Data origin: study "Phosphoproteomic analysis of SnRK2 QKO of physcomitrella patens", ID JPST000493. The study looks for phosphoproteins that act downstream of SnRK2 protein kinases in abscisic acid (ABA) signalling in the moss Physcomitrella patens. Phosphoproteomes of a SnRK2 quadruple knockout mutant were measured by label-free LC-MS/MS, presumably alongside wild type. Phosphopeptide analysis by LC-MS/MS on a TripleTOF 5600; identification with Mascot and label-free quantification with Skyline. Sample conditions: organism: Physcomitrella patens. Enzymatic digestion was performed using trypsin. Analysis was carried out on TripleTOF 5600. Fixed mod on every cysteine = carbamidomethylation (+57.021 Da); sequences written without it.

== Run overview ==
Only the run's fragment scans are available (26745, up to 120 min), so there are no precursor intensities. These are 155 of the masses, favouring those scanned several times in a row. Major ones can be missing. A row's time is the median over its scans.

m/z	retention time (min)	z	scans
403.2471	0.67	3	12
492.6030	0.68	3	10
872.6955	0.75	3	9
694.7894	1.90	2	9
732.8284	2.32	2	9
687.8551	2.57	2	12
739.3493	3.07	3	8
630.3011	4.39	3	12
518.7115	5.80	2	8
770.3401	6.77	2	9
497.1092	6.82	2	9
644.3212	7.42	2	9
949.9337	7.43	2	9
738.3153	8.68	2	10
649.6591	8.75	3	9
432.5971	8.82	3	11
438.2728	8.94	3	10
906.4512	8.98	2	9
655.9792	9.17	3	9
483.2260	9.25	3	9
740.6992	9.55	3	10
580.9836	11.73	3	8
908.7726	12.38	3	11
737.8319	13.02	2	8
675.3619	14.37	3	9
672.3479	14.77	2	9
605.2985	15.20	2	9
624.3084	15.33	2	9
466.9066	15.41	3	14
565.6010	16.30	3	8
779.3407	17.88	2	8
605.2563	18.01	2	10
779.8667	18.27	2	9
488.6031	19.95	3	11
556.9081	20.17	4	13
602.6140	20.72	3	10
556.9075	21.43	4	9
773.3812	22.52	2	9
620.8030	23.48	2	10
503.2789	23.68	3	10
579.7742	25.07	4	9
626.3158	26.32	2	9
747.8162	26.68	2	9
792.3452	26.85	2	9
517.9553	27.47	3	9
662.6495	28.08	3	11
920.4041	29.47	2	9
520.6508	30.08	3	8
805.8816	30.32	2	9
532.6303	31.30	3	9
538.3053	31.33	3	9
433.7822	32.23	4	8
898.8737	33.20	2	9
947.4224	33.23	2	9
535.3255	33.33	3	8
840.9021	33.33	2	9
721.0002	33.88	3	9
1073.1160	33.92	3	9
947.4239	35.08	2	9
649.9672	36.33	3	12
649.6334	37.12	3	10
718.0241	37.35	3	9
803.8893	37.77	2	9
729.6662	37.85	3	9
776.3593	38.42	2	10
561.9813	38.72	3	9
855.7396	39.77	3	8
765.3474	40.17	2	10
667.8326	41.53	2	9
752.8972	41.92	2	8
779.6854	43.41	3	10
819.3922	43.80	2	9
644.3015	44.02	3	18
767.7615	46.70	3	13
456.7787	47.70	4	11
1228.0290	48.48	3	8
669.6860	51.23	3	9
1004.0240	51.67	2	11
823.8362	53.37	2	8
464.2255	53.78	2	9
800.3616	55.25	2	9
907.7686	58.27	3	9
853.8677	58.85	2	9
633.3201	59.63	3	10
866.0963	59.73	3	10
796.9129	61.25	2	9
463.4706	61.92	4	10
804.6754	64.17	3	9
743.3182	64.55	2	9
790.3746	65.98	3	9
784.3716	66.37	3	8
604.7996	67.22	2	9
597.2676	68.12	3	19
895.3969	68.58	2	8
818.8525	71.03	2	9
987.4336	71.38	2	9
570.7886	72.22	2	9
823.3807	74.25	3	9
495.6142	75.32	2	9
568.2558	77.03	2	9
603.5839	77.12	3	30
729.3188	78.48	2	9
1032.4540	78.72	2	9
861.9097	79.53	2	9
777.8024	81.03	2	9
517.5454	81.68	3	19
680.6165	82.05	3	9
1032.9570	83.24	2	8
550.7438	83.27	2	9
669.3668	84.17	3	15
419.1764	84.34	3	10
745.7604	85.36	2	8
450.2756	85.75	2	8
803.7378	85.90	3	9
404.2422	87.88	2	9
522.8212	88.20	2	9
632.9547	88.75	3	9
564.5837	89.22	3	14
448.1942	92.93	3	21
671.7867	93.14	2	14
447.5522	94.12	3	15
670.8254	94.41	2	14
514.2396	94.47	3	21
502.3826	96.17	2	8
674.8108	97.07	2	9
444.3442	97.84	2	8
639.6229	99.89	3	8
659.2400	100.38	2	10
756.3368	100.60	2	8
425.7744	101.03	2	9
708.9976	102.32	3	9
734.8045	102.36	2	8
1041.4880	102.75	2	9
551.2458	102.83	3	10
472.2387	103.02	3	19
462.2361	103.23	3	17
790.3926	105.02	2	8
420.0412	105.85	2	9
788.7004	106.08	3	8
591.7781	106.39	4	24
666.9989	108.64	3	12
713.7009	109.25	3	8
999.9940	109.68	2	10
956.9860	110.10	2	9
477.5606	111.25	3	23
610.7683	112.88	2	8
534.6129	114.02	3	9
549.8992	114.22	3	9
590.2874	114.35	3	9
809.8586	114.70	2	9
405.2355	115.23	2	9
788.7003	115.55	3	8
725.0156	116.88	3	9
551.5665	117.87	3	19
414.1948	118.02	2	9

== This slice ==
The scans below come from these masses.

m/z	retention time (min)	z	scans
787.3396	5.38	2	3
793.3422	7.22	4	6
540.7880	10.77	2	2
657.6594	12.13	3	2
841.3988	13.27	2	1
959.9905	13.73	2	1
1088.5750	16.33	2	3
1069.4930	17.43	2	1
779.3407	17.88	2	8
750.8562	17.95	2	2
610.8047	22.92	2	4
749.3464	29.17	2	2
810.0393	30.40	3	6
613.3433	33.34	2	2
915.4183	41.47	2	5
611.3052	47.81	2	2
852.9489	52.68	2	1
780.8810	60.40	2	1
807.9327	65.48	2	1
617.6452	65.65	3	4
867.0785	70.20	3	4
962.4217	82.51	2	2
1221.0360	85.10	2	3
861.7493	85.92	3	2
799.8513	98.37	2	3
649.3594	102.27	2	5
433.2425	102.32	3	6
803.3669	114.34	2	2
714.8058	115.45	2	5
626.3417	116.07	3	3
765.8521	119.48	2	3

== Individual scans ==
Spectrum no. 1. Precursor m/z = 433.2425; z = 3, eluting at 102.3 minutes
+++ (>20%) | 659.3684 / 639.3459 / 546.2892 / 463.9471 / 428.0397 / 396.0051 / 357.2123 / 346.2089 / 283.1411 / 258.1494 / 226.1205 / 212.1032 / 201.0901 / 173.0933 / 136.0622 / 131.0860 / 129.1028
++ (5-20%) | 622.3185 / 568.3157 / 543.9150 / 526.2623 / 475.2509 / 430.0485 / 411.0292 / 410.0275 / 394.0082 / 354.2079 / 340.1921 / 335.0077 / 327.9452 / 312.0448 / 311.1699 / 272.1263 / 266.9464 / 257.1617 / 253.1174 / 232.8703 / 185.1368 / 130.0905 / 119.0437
Sequences that fit:
1) DKIPNAIAEAQK, confident, 99%
Explained peaks:
546.2892 y5
639.3459 b6
346.2089 y3
357.2123 b3
129.1028 y1-18
659.3684 y6
258.1494 y2-17
283.1411 internal PNA
226.1205 b2-18
475.2509 y4
272.1263 internal AEA
622.3185 b6-17
568.3157 b5
257.1617 y2-18
340.1921 b3-17
311.1699 b6-18^2

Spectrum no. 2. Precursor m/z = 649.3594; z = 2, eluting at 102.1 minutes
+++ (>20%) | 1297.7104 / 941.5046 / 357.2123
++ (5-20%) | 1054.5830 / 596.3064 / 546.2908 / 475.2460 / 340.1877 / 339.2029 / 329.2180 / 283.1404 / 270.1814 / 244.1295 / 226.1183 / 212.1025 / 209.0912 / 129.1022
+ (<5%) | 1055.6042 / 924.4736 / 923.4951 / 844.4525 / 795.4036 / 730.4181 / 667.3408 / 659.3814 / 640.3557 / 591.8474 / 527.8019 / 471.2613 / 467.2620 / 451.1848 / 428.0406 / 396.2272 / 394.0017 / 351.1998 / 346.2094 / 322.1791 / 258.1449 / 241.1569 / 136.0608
The same neutral mass as scan 1, in a different charge state and at about the same time. Recurring here: that scan's b3, y3, y4, y5 and y6.
Sequences that fit:
1) DKIPNAIAEAQK, confident, 99%
Explained peaks:
941.5046 y9
1297.7104 precursor
357.2123 b3
226.1183 b2-18
244.1295 b2
339.2029 b3-18
283.1404 internal PNA
1054.5830 y10
546.2908 y5
129.1022 y1-18
212.1025 internal PN
596.3064 internal PNAIAE
329.2180 a3
340.1877 b3-17
475.2460 y4
396.2272 internal IPNA
659.3814 y6
346.2094 y3
924.4736 y9-17
844.4525 y8
527.8019 y10^2
730.4181 y7
471.2613 y9^2
467.2620 internal PNAIA
258.1449 y2-17
640.3557 precursor-18^2
923.4951 y9-18
591.8474 y11^2

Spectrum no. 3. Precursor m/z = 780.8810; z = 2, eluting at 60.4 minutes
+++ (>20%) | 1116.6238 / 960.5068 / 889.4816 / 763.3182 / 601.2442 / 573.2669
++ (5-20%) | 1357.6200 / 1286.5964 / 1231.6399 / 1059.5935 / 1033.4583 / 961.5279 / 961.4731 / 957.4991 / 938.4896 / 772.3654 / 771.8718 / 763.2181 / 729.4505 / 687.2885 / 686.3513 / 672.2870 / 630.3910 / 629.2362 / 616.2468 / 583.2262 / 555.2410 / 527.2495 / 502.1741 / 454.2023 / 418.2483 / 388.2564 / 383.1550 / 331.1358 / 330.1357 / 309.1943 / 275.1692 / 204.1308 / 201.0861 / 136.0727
Sequences that fit:
1) AEEDGVACVELLAGK, confident, 99%
Explained peaks:
960.5068 y9
1116.6238 y11
889.4816 y8
601.2442 b6
201.0861 b2
729.4505 y7
275.1692 y3
1231.6399 y12
1286.5964 b12
388.2564 y4
772.3654 precursor-17^2
1059.5935 y10
630.3910 y6
583.2262 b6-18
330.1357 b3
1357.6200 b13
672.2870 b7
771.8718 precursor-18^2
204.1308 y2
502.1741 b5

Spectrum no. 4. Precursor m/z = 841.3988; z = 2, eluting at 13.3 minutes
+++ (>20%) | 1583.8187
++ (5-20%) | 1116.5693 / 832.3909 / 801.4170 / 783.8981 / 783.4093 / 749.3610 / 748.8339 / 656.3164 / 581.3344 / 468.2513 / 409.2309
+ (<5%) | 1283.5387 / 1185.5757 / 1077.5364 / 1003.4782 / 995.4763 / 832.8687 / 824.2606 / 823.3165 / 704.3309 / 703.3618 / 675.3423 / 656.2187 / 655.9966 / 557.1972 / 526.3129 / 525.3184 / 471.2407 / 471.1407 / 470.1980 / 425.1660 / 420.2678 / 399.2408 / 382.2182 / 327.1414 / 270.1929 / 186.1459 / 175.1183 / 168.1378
Sequences that fit:
1) RLES[Phospho]IGLENTEANR, probable, 90%
Explained peaks:
832.3909 precursor-18^2
581.3344 b5-98
468.2513 b4-98
1116.5693 y10
1185.5757 y11-98
1003.4782 y9
399.2408 b3
704.3309 y6
270.1929 b2
1283.5387 y11
175.1183 y1

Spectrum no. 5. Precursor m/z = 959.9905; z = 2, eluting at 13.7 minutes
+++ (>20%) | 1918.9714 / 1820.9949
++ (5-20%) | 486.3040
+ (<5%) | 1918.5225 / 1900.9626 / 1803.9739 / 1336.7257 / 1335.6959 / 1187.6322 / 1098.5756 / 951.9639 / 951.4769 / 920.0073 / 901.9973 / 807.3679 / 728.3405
Sequences that fit:
1) NSSATVTAPLRPAS[Phospho]PLTR, possible, 60%
Explained peaks:
1918.9714 precursor
486.3040 y4
1335.6959 b14-98
1187.6322 y10
1098.5756 b11
951.4769 precursor-17^2

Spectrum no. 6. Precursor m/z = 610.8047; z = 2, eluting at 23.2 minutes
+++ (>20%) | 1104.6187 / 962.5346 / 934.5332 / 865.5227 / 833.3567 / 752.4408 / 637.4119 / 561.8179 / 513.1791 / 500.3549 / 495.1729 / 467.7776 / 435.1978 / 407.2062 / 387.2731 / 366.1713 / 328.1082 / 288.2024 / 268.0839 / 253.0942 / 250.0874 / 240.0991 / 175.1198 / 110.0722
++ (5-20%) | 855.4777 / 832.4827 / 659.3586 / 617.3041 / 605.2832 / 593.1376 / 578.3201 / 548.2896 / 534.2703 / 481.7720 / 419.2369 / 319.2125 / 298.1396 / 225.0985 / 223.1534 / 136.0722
Sequences that fit:
1) TSS[Phospho]LDHIVLR, probable, 85%
2) T[Phospho]SSLDHIVLR, unlikely, 5%
Explained peaks under the best match:
637.4119 y5
467.7776 y8-98^2
752.4408 y6
500.3549 y4
387.2731 y3
865.5227 y7
561.8179 precursor-98^2
175.1198 y1
934.5332 y8-98
110.0722 imm(H)
253.0942 internal DH
288.2024 y2
319.2125 y5^2
225.0985 internal DH-28

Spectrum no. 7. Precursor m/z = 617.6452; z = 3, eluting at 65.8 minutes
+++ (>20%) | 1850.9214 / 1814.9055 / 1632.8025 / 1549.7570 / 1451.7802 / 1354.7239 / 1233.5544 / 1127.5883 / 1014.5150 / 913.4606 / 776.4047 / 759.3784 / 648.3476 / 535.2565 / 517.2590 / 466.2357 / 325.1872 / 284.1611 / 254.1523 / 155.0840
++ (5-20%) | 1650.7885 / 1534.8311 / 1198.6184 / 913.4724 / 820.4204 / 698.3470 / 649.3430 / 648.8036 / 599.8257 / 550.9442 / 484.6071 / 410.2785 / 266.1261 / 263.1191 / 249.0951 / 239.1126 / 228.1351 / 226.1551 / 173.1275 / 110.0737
Sequences that fit:
1) LSTPGVALTHQLS[Phospho]FGSR, probable, 95%
Explained peaks:
1451.7802 y14-98
648.3476 y6-98
1549.7570 y14
1632.8025 y15-18
776.4047 y7-98
1014.5150 y9-98
284.1611 b3-18
535.2565 y5-98
913.4606 y8-98
1354.7239 y13-98
1127.5883 y10-98
466.2357 y4
325.1872 internal PGVA
110.0737 imm(H)
1198.6184 y11-98
1650.7885 y15
239.1126 internal TH
649.3430 y12-98^2
173.1275 a2
648.8036 y11^2
698.3470 y12^2
820.4204 y16-98^2
599.8257 y11-98^2

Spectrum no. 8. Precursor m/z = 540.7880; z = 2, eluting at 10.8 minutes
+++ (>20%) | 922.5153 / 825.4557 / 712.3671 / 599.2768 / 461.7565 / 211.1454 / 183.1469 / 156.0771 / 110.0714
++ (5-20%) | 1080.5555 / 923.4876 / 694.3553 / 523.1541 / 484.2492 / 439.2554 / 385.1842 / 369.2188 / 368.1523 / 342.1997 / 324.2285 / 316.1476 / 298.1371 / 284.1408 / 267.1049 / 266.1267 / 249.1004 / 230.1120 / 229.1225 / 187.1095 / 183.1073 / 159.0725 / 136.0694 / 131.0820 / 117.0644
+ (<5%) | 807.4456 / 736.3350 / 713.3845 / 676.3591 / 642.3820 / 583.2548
Sequences that fit:
1) SAPLLDVTQH, confident, 99%
Explained peaks:
461.7565 y8^2
712.3671 y6
599.2768 y5
211.1454 internal PL
156.0771 y1
922.5153 y8
825.4557 y7
110.0714 imm(H)
439.2554 internal PLLD
385.1842 y3
484.2492 y4
131.0820 a2
267.1049 y2-17
324.2285 internal PLL
369.2188 b4
694.3553 y6-18
284.1408 y2
266.1267 y2-18
368.1523 y3-17
807.4456 y7-18

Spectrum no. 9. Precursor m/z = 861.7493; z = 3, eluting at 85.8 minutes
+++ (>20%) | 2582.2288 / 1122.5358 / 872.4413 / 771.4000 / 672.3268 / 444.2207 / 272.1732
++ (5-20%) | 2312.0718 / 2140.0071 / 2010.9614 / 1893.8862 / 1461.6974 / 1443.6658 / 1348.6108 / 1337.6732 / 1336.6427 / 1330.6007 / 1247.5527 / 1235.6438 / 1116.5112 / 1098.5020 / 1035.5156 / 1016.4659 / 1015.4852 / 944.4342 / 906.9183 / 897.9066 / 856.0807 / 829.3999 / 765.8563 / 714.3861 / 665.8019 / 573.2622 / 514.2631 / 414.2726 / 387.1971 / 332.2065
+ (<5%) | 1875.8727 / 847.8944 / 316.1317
Sequences that fit:
1) ERLDTVDDATMTLSYTVVEGDPR, confident, 99%
Explained peaks:
272.1732 y2
872.4413 y8
672.3268 y6
1122.5358 y10
444.2207 y4
771.4000 y7
1035.5156 y9
573.2622 y5
1116.5112 b10
944.4342 b8
1247.5527 b11
2140.0071 b19
1893.8862 b17-18
1098.5020 b10-18
1330.6007 b12-18
1348.6108 b12
1443.6658 b13-18
387.1971 y3
856.0807 precursor-17^3
1015.4852 b9
906.9183 b16^2
829.3999 b7
2312.0718 b21
665.8019 b12-18^2
1461.6974 b13
2010.9614 b18
714.3861 b6
765.8563 b14-18^2
514.2631 b4
1235.6438 y11
897.9066 b16-18^2
847.8944 b15-17^2

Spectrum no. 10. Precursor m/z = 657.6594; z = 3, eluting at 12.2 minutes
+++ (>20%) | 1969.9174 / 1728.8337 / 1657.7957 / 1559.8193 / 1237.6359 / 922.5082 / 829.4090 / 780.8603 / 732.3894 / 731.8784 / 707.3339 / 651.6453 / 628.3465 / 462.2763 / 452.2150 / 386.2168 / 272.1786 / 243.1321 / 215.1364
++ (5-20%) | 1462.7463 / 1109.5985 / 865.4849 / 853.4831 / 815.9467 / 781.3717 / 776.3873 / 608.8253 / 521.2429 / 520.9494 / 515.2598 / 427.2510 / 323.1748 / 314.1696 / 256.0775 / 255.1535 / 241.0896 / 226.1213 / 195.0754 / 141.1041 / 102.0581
Sequences that fit:
1) ELAPPQESVS[Phospho]PKLENPR, probable, 95%
2) ELAPPQES[Phospho]VSPKLENPR, unlikely, 5%
Explained peaks under the best match:
829.4090 y14^2
1657.7957 y14
1559.8193 y14-98
628.3465 y5
1728.8337 y15
243.1321 b2
731.8784 y13-98^2
215.1364 a2
1237.6359 y11-98
780.8603 y13^2
452.2150 internal PPQE
386.2168 y3
651.6453 precursor-18^3
922.5082 y8-98
515.2598 y4
853.4831 y7
1462.7463 y13-98
314.1696 b3
427.2510 y7^2
815.9467 y15-98^2

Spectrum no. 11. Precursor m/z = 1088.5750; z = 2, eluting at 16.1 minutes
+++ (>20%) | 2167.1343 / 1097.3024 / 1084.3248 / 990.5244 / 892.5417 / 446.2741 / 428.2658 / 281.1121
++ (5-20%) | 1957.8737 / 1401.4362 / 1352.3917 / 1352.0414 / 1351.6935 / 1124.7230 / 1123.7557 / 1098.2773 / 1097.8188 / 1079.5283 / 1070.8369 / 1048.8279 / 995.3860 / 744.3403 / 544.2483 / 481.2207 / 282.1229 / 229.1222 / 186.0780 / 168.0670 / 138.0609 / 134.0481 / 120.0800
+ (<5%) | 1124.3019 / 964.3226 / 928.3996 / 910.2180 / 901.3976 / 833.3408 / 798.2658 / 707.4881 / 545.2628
Sequences that fit: no peptide assigned

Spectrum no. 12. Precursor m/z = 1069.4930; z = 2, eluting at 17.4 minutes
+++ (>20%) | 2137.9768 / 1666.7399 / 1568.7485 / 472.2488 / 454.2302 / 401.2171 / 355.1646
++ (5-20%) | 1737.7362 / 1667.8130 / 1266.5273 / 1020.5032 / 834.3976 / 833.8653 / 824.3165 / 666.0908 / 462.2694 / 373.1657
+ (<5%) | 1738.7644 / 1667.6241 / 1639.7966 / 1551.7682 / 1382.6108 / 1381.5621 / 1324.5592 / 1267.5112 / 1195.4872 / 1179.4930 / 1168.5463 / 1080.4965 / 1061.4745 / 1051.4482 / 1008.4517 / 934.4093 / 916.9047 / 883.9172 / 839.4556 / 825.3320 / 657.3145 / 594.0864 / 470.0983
Sequences that fit:
1) [Acetyl]-SAATVPSTTTGNALS[Phospho]GGAAPER, probable, 90%
Explained peaks:
1666.7399 b18
454.2302 b5-18
401.2171 y3
355.1646 b4-18
472.2488 b5
1568.7485 b18-98
1020.5032 precursor-98^2
833.8653 y17^2
1667.8130 y18-98
1737.7362 b19
824.3165 y8
373.1657 b4
834.3976 y18-98^2
1179.4930 y12
1008.4517 y10
1639.7966 b19-98
657.3145 y7

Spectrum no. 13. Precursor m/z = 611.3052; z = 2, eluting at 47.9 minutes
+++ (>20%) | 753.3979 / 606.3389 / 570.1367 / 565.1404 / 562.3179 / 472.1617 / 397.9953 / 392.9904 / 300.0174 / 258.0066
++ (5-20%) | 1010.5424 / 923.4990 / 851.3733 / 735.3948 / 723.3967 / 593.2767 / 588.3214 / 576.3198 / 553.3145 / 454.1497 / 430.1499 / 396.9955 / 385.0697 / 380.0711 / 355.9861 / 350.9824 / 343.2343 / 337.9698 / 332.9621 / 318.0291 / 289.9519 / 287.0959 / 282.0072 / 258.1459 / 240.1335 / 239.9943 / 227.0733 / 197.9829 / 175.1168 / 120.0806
Sequences that fit:
1) LSGLFSS[Phospho]FKR, possible, 55%
2) LSGLFS[Phospho]SFKR, possible, 45%
Explained peaks under the best match:
753.3979 y6-98
606.3389 y5-98
562.3179 precursor-98^2
258.1459 b3
240.1335 b3-18
923.4990 y8-98
851.3733 y6
1010.5424 y9-98
120.0806 imm(F)
175.1168 y1

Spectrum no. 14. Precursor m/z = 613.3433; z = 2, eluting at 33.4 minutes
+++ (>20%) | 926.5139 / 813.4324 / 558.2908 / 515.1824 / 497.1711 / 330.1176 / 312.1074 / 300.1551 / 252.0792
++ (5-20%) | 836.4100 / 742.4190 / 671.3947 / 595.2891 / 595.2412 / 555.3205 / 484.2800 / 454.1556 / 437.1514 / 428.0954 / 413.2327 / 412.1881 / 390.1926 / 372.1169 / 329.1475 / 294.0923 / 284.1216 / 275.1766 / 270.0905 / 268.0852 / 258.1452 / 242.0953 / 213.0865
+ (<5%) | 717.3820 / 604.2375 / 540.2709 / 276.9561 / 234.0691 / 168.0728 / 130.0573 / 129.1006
Sequences that fit:
1) DAILAALPADQK, confident, 99%
Explained peaks:
558.2908 y5
813.4324 y8
926.5139 y9
300.1551 b3
742.4190 y7
413.2327 b4
258.1452 y2-17
484.2800 b5
390.1926 y3
555.3205 b6
275.1766 y2
540.2709 y5-18

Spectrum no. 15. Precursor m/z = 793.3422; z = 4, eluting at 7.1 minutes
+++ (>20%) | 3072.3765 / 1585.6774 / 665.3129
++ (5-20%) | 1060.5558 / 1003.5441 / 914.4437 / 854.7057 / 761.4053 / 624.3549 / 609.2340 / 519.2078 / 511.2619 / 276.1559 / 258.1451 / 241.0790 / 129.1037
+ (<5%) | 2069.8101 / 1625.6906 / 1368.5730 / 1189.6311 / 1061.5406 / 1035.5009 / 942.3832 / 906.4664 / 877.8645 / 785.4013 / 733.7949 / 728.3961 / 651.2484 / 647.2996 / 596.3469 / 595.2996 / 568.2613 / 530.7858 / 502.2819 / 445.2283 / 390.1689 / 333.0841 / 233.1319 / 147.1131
Sequences that fit:
1) IGS[Phospho]RDLHQM[Oxidation]CGDEQEEEGPLKPYEEK, confident, 99%
Explained peaks:
1585.6774 precursor^2
665.3129 y5
761.4053 b7-98
511.2619 b5-98
609.2340 b5
276.1559 y2
129.1037 y1-18
1060.5558 y9
1003.5441 y8
854.7057 y21^3
258.1451 y2-18
519.2078 internal PYEE
624.3549 b6-98
1368.5730 b12-98
2069.8101 b18-98
1189.6311 y10
595.2996 y10^2
530.7858 y9^2
647.2996 y5-18
942.3832 b16-98^2
1625.6906 b14-98
568.2613 y4
445.2283 b8-98^2
877.8645 b15-98^2
502.2819 y8^2
728.3961 internal PLKPYE
147.1131 y1
333.0841 internal CGD
733.7949 b12^2

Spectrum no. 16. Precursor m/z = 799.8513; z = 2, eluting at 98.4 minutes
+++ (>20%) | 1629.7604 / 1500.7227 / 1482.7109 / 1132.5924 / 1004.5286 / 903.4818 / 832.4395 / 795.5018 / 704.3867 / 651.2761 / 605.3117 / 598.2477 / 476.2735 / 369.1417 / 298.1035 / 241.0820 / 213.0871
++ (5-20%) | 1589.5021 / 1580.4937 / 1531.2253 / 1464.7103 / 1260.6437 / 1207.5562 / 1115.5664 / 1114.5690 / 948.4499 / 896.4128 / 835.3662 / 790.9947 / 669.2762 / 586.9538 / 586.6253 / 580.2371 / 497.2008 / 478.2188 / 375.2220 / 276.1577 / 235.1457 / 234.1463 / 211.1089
Sequences that fit:
1) ADAGAQ[Deamidated]T[Phospho]AQVETVEK, probable, 90%
Explained peaks:
903.4818 y8
832.4395 y7
704.3867 y6
605.3117 y5
476.2735 y4
598.2477 b7-98
276.1577 y2
1115.5664 y10-98
896.4128 b10-98
497.2008 b6-18
669.2762 b8-98
375.2220 y3

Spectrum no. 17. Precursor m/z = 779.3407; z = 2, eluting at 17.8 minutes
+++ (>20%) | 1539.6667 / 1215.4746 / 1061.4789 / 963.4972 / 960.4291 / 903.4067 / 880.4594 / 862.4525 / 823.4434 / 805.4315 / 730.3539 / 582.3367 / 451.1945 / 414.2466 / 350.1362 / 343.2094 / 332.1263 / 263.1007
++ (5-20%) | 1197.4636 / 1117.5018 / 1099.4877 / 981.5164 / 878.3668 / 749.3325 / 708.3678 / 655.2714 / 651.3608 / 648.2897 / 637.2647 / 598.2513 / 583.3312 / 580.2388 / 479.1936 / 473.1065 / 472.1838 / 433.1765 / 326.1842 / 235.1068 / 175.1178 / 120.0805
Sequences that fit:
1) FDSFTGPGS[Phospho]PAAPAR, confident, 99%
Explained peaks:
582.3367 y6
343.2094 y3
960.4291 y10
862.4525 y10-98
805.4315 y9-98
1061.4789 y11
903.4067 y9
963.4972 y11-98
730.3539 precursor-98^2
414.2466 y4
332.1263 b3-18
1215.4746 b12
350.1362 b3
263.1007 b2
1117.5018 b12-98
580.2388 b5-18
878.3668 b9-98
120.0805 imm(F)
326.1842 y3-17
598.2513 b5
655.2714 b6
235.1068 a2
637.2647 b6-18
648.2897 y13^2
479.1936 b4-18
1197.4636 b12-18
651.3608 y7-98
749.3325 y7
175.1178 y1

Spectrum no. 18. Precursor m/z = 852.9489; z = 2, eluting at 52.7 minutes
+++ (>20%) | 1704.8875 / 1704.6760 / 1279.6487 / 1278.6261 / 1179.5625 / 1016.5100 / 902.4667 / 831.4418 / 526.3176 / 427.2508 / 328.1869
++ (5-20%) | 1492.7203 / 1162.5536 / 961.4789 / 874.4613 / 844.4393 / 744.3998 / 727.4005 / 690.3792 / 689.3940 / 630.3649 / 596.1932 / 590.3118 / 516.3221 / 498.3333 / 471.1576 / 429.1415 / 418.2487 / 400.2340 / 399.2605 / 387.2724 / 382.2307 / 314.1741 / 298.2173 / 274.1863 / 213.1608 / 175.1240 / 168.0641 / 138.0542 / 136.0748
Sequences that fit:
1) VLDVVYNASNNELVR, confident, 99%
Explained peaks:
1704.8875 precursor
1179.5625 y10
1016.5100 y9
328.1869 b3
902.4667 y8
1278.6261 y11
831.4418 y7
427.2508 b4
526.3176 b5
874.4613 b8
399.2605 a4
844.4393 precursor-17^2
1492.7203 y13
744.3998 y6
689.3940 b6
1162.5536 y10-17
274.1863 y2
630.3649 y5
136.0748 imm(Y)
213.1608 b2
387.2724 y3
516.3221 y4

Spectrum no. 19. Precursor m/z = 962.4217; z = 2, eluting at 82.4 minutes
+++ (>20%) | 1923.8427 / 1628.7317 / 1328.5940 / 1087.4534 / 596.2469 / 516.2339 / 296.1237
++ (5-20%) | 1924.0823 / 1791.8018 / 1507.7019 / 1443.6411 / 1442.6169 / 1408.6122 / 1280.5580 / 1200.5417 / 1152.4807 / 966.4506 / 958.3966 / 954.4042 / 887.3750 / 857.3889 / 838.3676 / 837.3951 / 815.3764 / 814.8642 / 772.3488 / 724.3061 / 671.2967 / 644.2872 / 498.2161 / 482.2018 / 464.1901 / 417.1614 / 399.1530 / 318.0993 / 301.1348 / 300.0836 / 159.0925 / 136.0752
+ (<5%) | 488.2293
Sequences that fit:
1) DDSVVQQDAELQNWYN, confident, 99%
Explained peaks:
1923.8427 precursor
516.2339 b5
1628.7317 b14
296.1237 y2
1087.4534 b10
1328.5940 b12
596.2469 y4
1408.6122 y11
300.0836 b3-18
399.1530 b4-18
837.3951 y6
724.3061 y5
772.3488 b7
417.1614 b4
958.3966 b9
1200.5417 b11
1280.5580 y10
1791.8018 b15
644.2872 b6
482.2018 y3
1507.7019 y12
1442.6169 b13
887.3750 b8
966.4506 y7
1152.4807 y9
318.0993 b3
464.1901 y3-18
159.0925 imm(W)
136.0752 imm(Y)
498.2161 b5-18

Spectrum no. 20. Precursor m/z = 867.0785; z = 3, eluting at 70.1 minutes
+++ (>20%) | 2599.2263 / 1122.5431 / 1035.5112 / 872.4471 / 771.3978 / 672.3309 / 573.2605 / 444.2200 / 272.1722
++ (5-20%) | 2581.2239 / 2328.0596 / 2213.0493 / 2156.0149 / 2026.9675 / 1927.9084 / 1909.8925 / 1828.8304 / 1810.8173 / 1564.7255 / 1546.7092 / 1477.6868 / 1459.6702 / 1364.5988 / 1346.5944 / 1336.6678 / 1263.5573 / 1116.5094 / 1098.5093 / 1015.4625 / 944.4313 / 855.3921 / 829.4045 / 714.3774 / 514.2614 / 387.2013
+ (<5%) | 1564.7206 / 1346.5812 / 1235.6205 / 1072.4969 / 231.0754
Against scan 9, the neutral mass is about 15.99 Da heavier. Recurring here: that scan's y4, y5, y6, y7, y8, y9, y10 and y11. Shifted by that mass: that scan's b11 to 1263.5573, b12 to 1364.5988, b13 to 1477.6868, b18 to 2026.9675, b19 to 2156.0149.
Sequences that fit:
1) ERLDTVDDATM[Oxidation]TLSYTVVEGDPR, confident, 99%
Explained peaks:
272.1722 y2
1122.5431 y10
672.3309 y6
2599.2263 precursor
872.4471 y8
1035.5112 y9
444.2200 y4
771.3978 y7
573.2605 y5
944.4313 b8
1015.4625 b9
1098.5093 b10-18
1116.5094 b10
1909.8925 b17-18
2156.0149 b19
1477.6868 b13
1364.5988 b12
1546.7092 b14-18
1263.5573 b11
829.4045 b7
2328.0596 b21
1810.8173 b16-18
387.2013 y3
1346.5944 b12-18
1336.6678 y12
714.3774 b6
1459.6702 b13-18
2026.9675 b18
514.2614 b4
1828.8304 b16
1927.9084 b17
855.3921 b15-18^2
2213.0493 b20
1235.6205 y11
1564.7206 b14

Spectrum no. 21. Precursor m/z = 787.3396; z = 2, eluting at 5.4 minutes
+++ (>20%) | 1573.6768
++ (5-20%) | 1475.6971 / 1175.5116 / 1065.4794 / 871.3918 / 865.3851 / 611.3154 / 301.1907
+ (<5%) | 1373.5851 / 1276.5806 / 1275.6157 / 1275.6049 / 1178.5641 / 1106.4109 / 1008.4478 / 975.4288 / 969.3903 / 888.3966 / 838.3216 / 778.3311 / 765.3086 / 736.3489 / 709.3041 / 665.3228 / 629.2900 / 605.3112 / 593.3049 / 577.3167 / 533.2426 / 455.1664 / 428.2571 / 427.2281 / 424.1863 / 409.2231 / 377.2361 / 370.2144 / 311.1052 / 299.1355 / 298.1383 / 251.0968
Sequences that fit:
1) [Acetyl]-SAPLGHMEPSGS[Phospho]PGK, probable, 95%
Explained peaks:
1573.6768 precursor
865.3851 b8
1175.5116 b12-98
301.1907 y3
1065.4794 y11-98
611.3154 y7-98
871.3918 y9-98
969.3903 y9
605.3112 b6
709.3041 y7
427.2281 y5-98
298.1383 b3
778.3311 precursor-18^2
1008.4478 y10-98
424.1863 b8-18^2
736.3489 b7
1373.5851 y13
838.3216 y8
1275.6157 y13-98
370.2144 y4-98
533.2426 y11-98^2
577.3167 a6
1178.5641 y12-98

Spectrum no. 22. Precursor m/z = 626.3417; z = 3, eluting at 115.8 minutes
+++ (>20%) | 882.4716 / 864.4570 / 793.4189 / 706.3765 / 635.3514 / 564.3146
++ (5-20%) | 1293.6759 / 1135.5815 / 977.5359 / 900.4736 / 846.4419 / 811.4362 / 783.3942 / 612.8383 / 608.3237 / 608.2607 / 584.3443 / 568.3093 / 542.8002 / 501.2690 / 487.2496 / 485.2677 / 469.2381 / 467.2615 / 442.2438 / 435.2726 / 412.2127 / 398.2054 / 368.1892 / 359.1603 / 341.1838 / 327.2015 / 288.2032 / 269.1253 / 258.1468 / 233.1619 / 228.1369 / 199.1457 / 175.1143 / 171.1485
Sequences that fit:
1) VVQSAVTGSAIASAAEFLR, confident, 99%
Explained peaks:
864.4570 y8
793.4189 y7
635.3514 y5
706.3765 y6
882.4716 b10-18
564.3146 y4
584.3443 b6
977.5359 y9
435.2726 y3
327.2015 b3
485.2677 b5
900.4736 b10
467.2615 b5-18
846.4419 y8-18
199.1457 b2
811.4362 b9-18
171.1485 a2
1293.6759 y13
258.1468 internal SAV
288.2032 y2
568.3093 y11^2

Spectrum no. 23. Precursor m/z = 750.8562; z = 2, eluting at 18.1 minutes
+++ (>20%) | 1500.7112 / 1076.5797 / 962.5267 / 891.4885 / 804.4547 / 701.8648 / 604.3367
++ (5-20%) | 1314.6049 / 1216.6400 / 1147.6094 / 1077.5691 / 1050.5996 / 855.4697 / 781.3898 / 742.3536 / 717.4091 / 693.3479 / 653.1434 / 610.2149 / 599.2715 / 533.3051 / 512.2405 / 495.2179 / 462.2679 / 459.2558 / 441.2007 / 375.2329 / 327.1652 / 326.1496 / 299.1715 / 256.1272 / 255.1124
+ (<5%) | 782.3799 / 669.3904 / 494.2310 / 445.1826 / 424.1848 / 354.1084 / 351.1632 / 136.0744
Sequences that fit:
1) SVS[Phospho]ANASSIAASTVR, likely, 70%
2) S[Phospho]VSANASSIAASTVR, unlikely, 30%
Explained peaks under the best match:
1500.7112 precursor
891.4885 y9
962.5267 y10
1076.5797 y11
604.3367 y6
701.8648 precursor-98^2
804.4547 y8
533.3051 y5
462.2679 y4
512.2405 b6-98
327.1652 b4-98
1147.6094 y12
1314.6049 y13
742.3536 precursor-17^2
1216.6400 y13-98
441.2007 b5-98
256.1272 b3-98
599.2715 b7-98
610.2149 b6
375.2329 y3
354.1084 b3

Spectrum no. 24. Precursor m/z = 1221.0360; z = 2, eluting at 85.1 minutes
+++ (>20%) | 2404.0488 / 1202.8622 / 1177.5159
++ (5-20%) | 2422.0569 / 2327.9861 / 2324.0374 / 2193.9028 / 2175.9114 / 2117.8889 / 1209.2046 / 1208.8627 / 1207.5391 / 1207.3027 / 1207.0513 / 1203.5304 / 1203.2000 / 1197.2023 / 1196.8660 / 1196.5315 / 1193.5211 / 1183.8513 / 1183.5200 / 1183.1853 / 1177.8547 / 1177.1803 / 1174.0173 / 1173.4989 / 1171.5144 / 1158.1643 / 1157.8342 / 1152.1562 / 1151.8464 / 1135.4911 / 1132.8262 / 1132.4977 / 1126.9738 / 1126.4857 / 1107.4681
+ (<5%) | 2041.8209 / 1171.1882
Sequences that fit: unassigned

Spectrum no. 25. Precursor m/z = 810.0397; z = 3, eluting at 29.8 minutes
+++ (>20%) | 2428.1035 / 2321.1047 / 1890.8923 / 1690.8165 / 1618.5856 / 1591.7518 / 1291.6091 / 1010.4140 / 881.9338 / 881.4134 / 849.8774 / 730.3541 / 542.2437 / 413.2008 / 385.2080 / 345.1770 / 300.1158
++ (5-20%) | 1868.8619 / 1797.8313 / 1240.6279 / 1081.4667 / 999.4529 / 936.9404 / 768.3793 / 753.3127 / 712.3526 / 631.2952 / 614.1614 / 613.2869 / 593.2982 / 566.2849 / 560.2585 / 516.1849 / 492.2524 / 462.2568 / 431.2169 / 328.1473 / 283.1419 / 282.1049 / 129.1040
Sequences that fit:
1) FWPEAVQY[Phospho]AVYILNRS[Phospho]PSK, unlikely, 30%
2) FWPEAVQY[Phospho]AVYILNRSPS[Phospho]K, unlikely, 10%
3) FWPEAVQY[Phospho]AVY[Phospho]ILNRSPSK, unlikely, 5%
4) FWPEAVQYAVY[Phospho]ILNRS[Phospho]PSK, unlikely, 5%
Explained peaks under the best match:
2428.1035 precursor
881.4134 y7
413.2008 b3-18
849.8774 y13^2
542.2437 b4-18
730.3541 b6
613.2869 b5-18
712.3526 b6-18
631.2952 b5
999.4529 y16^2
560.2585 b4
1868.8619 y15
1797.8313 y14

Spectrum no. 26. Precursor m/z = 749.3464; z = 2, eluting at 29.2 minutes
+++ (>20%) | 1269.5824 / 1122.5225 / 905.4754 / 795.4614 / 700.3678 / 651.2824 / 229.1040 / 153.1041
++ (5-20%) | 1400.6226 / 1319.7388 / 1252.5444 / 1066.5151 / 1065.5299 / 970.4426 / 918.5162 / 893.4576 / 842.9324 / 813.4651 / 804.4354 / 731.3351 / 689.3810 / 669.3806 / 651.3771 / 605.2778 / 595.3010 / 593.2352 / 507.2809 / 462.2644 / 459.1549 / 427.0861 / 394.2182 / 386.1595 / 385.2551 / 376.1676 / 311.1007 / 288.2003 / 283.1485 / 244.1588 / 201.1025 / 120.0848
Sequences that fit:
1) PMFGCTDSSQVLR, confident, 99%
Explained peaks:
1269.5824 y11
1122.5225 y10
229.1040 b2
905.4754 y8
689.3810 y6
201.1025 a2
804.4354 y7
288.2003 y2
1400.6226 y12
376.1676 b3
1252.5444 y11-17

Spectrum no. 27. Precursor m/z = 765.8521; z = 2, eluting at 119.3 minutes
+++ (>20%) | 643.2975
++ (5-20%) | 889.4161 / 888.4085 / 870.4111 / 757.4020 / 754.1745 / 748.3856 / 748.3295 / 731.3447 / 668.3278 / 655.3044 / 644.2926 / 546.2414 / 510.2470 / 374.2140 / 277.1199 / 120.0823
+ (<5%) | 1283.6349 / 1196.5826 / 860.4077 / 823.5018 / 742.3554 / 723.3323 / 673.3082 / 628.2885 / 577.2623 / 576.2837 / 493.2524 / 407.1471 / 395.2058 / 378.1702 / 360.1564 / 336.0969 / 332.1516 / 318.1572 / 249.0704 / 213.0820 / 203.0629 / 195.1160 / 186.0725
Sequences that fit:
1) FETFSYLPPLSDD, likely, 80%
Explained peaks:
643.2975 y6
120.0823 imm(F)
546.2414 y5
870.4111 b7-18
888.4085 b7
277.1199 b2
360.1564 b3-18
249.0704 y2
378.1702 b3

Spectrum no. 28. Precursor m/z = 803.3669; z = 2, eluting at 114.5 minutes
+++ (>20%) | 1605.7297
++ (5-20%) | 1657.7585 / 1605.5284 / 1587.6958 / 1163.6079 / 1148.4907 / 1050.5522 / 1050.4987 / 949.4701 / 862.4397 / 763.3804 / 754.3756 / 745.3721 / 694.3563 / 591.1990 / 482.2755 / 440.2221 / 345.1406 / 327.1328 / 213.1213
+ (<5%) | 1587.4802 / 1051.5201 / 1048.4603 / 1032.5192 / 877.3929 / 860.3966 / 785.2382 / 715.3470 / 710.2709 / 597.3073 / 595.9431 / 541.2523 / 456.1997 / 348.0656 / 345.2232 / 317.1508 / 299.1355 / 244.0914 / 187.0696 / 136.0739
Sequences that fit:
1) DAGTITSVS[Phospho]PDHGIR, confident, 99%
Explained peaks:
754.3756 precursor-98^2
482.2755 y4
1050.5522 y10-98
327.1328 b4-18
949.4701 y9-98
745.3721 b8
1163.6079 y11-98
440.2221 b5-18
694.3563 y6
763.3804 y7-98
1148.4907 y10
345.1406 b4
862.4397 y8-98
187.0696 b2
541.2523 b6-18
244.0914 b3
345.2232 y3
597.3073 y5

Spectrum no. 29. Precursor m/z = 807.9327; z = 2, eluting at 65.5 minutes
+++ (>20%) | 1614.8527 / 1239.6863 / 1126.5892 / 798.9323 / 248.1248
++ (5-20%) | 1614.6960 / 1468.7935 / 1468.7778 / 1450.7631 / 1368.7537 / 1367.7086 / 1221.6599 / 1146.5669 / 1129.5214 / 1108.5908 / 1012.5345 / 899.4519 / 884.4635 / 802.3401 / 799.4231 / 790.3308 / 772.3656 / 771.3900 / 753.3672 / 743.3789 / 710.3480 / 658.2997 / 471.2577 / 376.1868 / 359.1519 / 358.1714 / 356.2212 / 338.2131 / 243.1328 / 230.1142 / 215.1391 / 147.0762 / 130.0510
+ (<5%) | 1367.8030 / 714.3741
Sequences that fit:
1) ELLIGKDDELLQTQ, confident, 99%
Explained peaks:
1614.8527 precursor
248.1248 y2
1239.6863 b11
798.9323 precursor-18^2
1126.5892 b10
243.1328 b2
376.1868 y3
1146.5669 y10
358.1714 y3-18
356.2212 b3
884.4635 b8
799.4231 precursor-17^2
147.0762 y1
1221.6599 b11-18
130.0510 y1-17
215.1391 a2
1468.7935 b13
338.2131 b3-18
230.1142 y2-18
1108.5908 b10-18
471.2577 y4-18
1129.5214 y10-17
1450.7631 b13-18
359.1519 y3-17
714.3741 y6-17

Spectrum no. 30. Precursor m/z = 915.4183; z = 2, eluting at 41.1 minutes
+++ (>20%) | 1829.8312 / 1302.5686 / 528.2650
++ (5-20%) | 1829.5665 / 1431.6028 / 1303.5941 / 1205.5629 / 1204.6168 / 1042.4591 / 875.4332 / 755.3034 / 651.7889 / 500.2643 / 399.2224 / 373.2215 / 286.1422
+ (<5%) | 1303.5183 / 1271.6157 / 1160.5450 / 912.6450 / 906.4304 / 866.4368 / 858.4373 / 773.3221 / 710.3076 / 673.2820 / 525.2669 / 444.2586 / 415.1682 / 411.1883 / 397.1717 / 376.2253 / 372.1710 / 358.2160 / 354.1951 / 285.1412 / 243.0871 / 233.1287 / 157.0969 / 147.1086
Sequences that fit:
1) GVEIEPYSSLNTS[Phospho]PTR, likely, 80%
2) GVEIEPYSSLNT[Phospho]SPTR, unlikely, 5%
Explained peaks under the best match:
1829.8312 precursor
1302.5686 y11
528.2650 b5
286.1422 b3
1431.6028 y12
373.2215 y3
1042.4591 y9
399.2224 b4
651.7889 y11^2
755.3034 y6
157.0969 b2
866.4368 precursor-98^2

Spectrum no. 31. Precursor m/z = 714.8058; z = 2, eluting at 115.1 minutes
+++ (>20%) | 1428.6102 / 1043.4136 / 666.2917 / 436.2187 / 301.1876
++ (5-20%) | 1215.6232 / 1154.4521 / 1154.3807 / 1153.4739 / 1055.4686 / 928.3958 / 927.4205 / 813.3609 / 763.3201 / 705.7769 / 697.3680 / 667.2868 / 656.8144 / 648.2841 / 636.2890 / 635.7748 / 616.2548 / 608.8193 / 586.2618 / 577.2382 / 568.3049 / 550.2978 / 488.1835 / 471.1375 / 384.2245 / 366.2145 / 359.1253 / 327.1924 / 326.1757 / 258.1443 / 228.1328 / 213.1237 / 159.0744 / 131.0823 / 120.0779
Sequences that fit:
1) SAVQDDFPST[Phospho]PGK, probable, 95%
Explained peaks:
1428.6102 precursor
1043.4136 y9
666.2917 y6
301.1876 y3
1154.4521 y10-17
228.1328 internal VQ
384.2245 y4-98
258.1443 b3
813.3609 y7
928.3958 y8
763.3201 b7
568.3049 y6-98
616.2548 b6
159.0744 b2
635.7748 y11^2
577.2382 y10-18^2
1153.4739 y10-18
120.0779 imm(F)
131.0823 a2
648.2841 y6-18

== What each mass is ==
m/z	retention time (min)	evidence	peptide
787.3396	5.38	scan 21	[Acetyl]-SAPLGHMEPSGS[Phospho]PGK
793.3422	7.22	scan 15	IGS[Phospho]RDLHQM[Oxidation]CGDEQEEEGPLKPYEEK
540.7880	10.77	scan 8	SAPLLDVTQH
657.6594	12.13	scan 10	ELAPPQESVS[Phospho]PKLENPR (site uncertain)
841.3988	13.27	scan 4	RLES[Phospho]IGLENTEANR
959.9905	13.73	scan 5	NSSATVTAPLRPAS[Phospho]PLTR (uncertain)
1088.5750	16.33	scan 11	unknown
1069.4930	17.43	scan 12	[Acetyl]-SAATVPSTTTGNALS[Phospho]GGAAPER
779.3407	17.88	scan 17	FDSFTGPGS[Phospho]PAAPAR
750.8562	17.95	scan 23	SVS[Phospho]ANASSIAASTVR (site uncertain)
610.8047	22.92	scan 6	TSS[Phospho]LDHIVLR (site uncertain)
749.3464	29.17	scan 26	PMFGCTDSSQVLR
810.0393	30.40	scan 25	FWPEAVQY[Phospho]AVYILNRS[Phospho]PSK (only a guess)
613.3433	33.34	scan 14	DAILAALPADQK
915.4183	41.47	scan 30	GVEIEPYSSLNTS[Phospho]PTR (site uncertain)
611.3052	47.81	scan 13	LSGLFSS[Phospho]FKR (site uncertain)
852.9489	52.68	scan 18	VLDVVYNASNNELVR
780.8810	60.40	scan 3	AEEDGVACVELLAGK
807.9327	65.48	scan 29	ELLIGKDDELLQTQ
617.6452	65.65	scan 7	LSTPGVALTHQLS[Phospho]FGSR
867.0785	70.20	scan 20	ERLDTVDDATM[Oxidation]TLSYTVVEGDPR
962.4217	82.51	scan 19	DDSVVQQDAELQNWYN
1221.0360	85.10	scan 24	unknown
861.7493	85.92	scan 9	ERLDTVDDATMTLSYTVVEGDPR
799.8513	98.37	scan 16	ADAGAQ[Deamidated]T[Phospho]AQVETVEK
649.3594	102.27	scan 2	DKIPNAIAEAQK
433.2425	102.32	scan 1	DKIPNAIAEAQK
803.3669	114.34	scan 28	DAGTITSVS[Phospho]PDHGIR
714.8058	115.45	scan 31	SAVQDDFPST[Phospho]PGK
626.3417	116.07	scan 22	VVQSAVTGSAIASAAEFLR
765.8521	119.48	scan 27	FETFSYLPPLSDD (uncertain)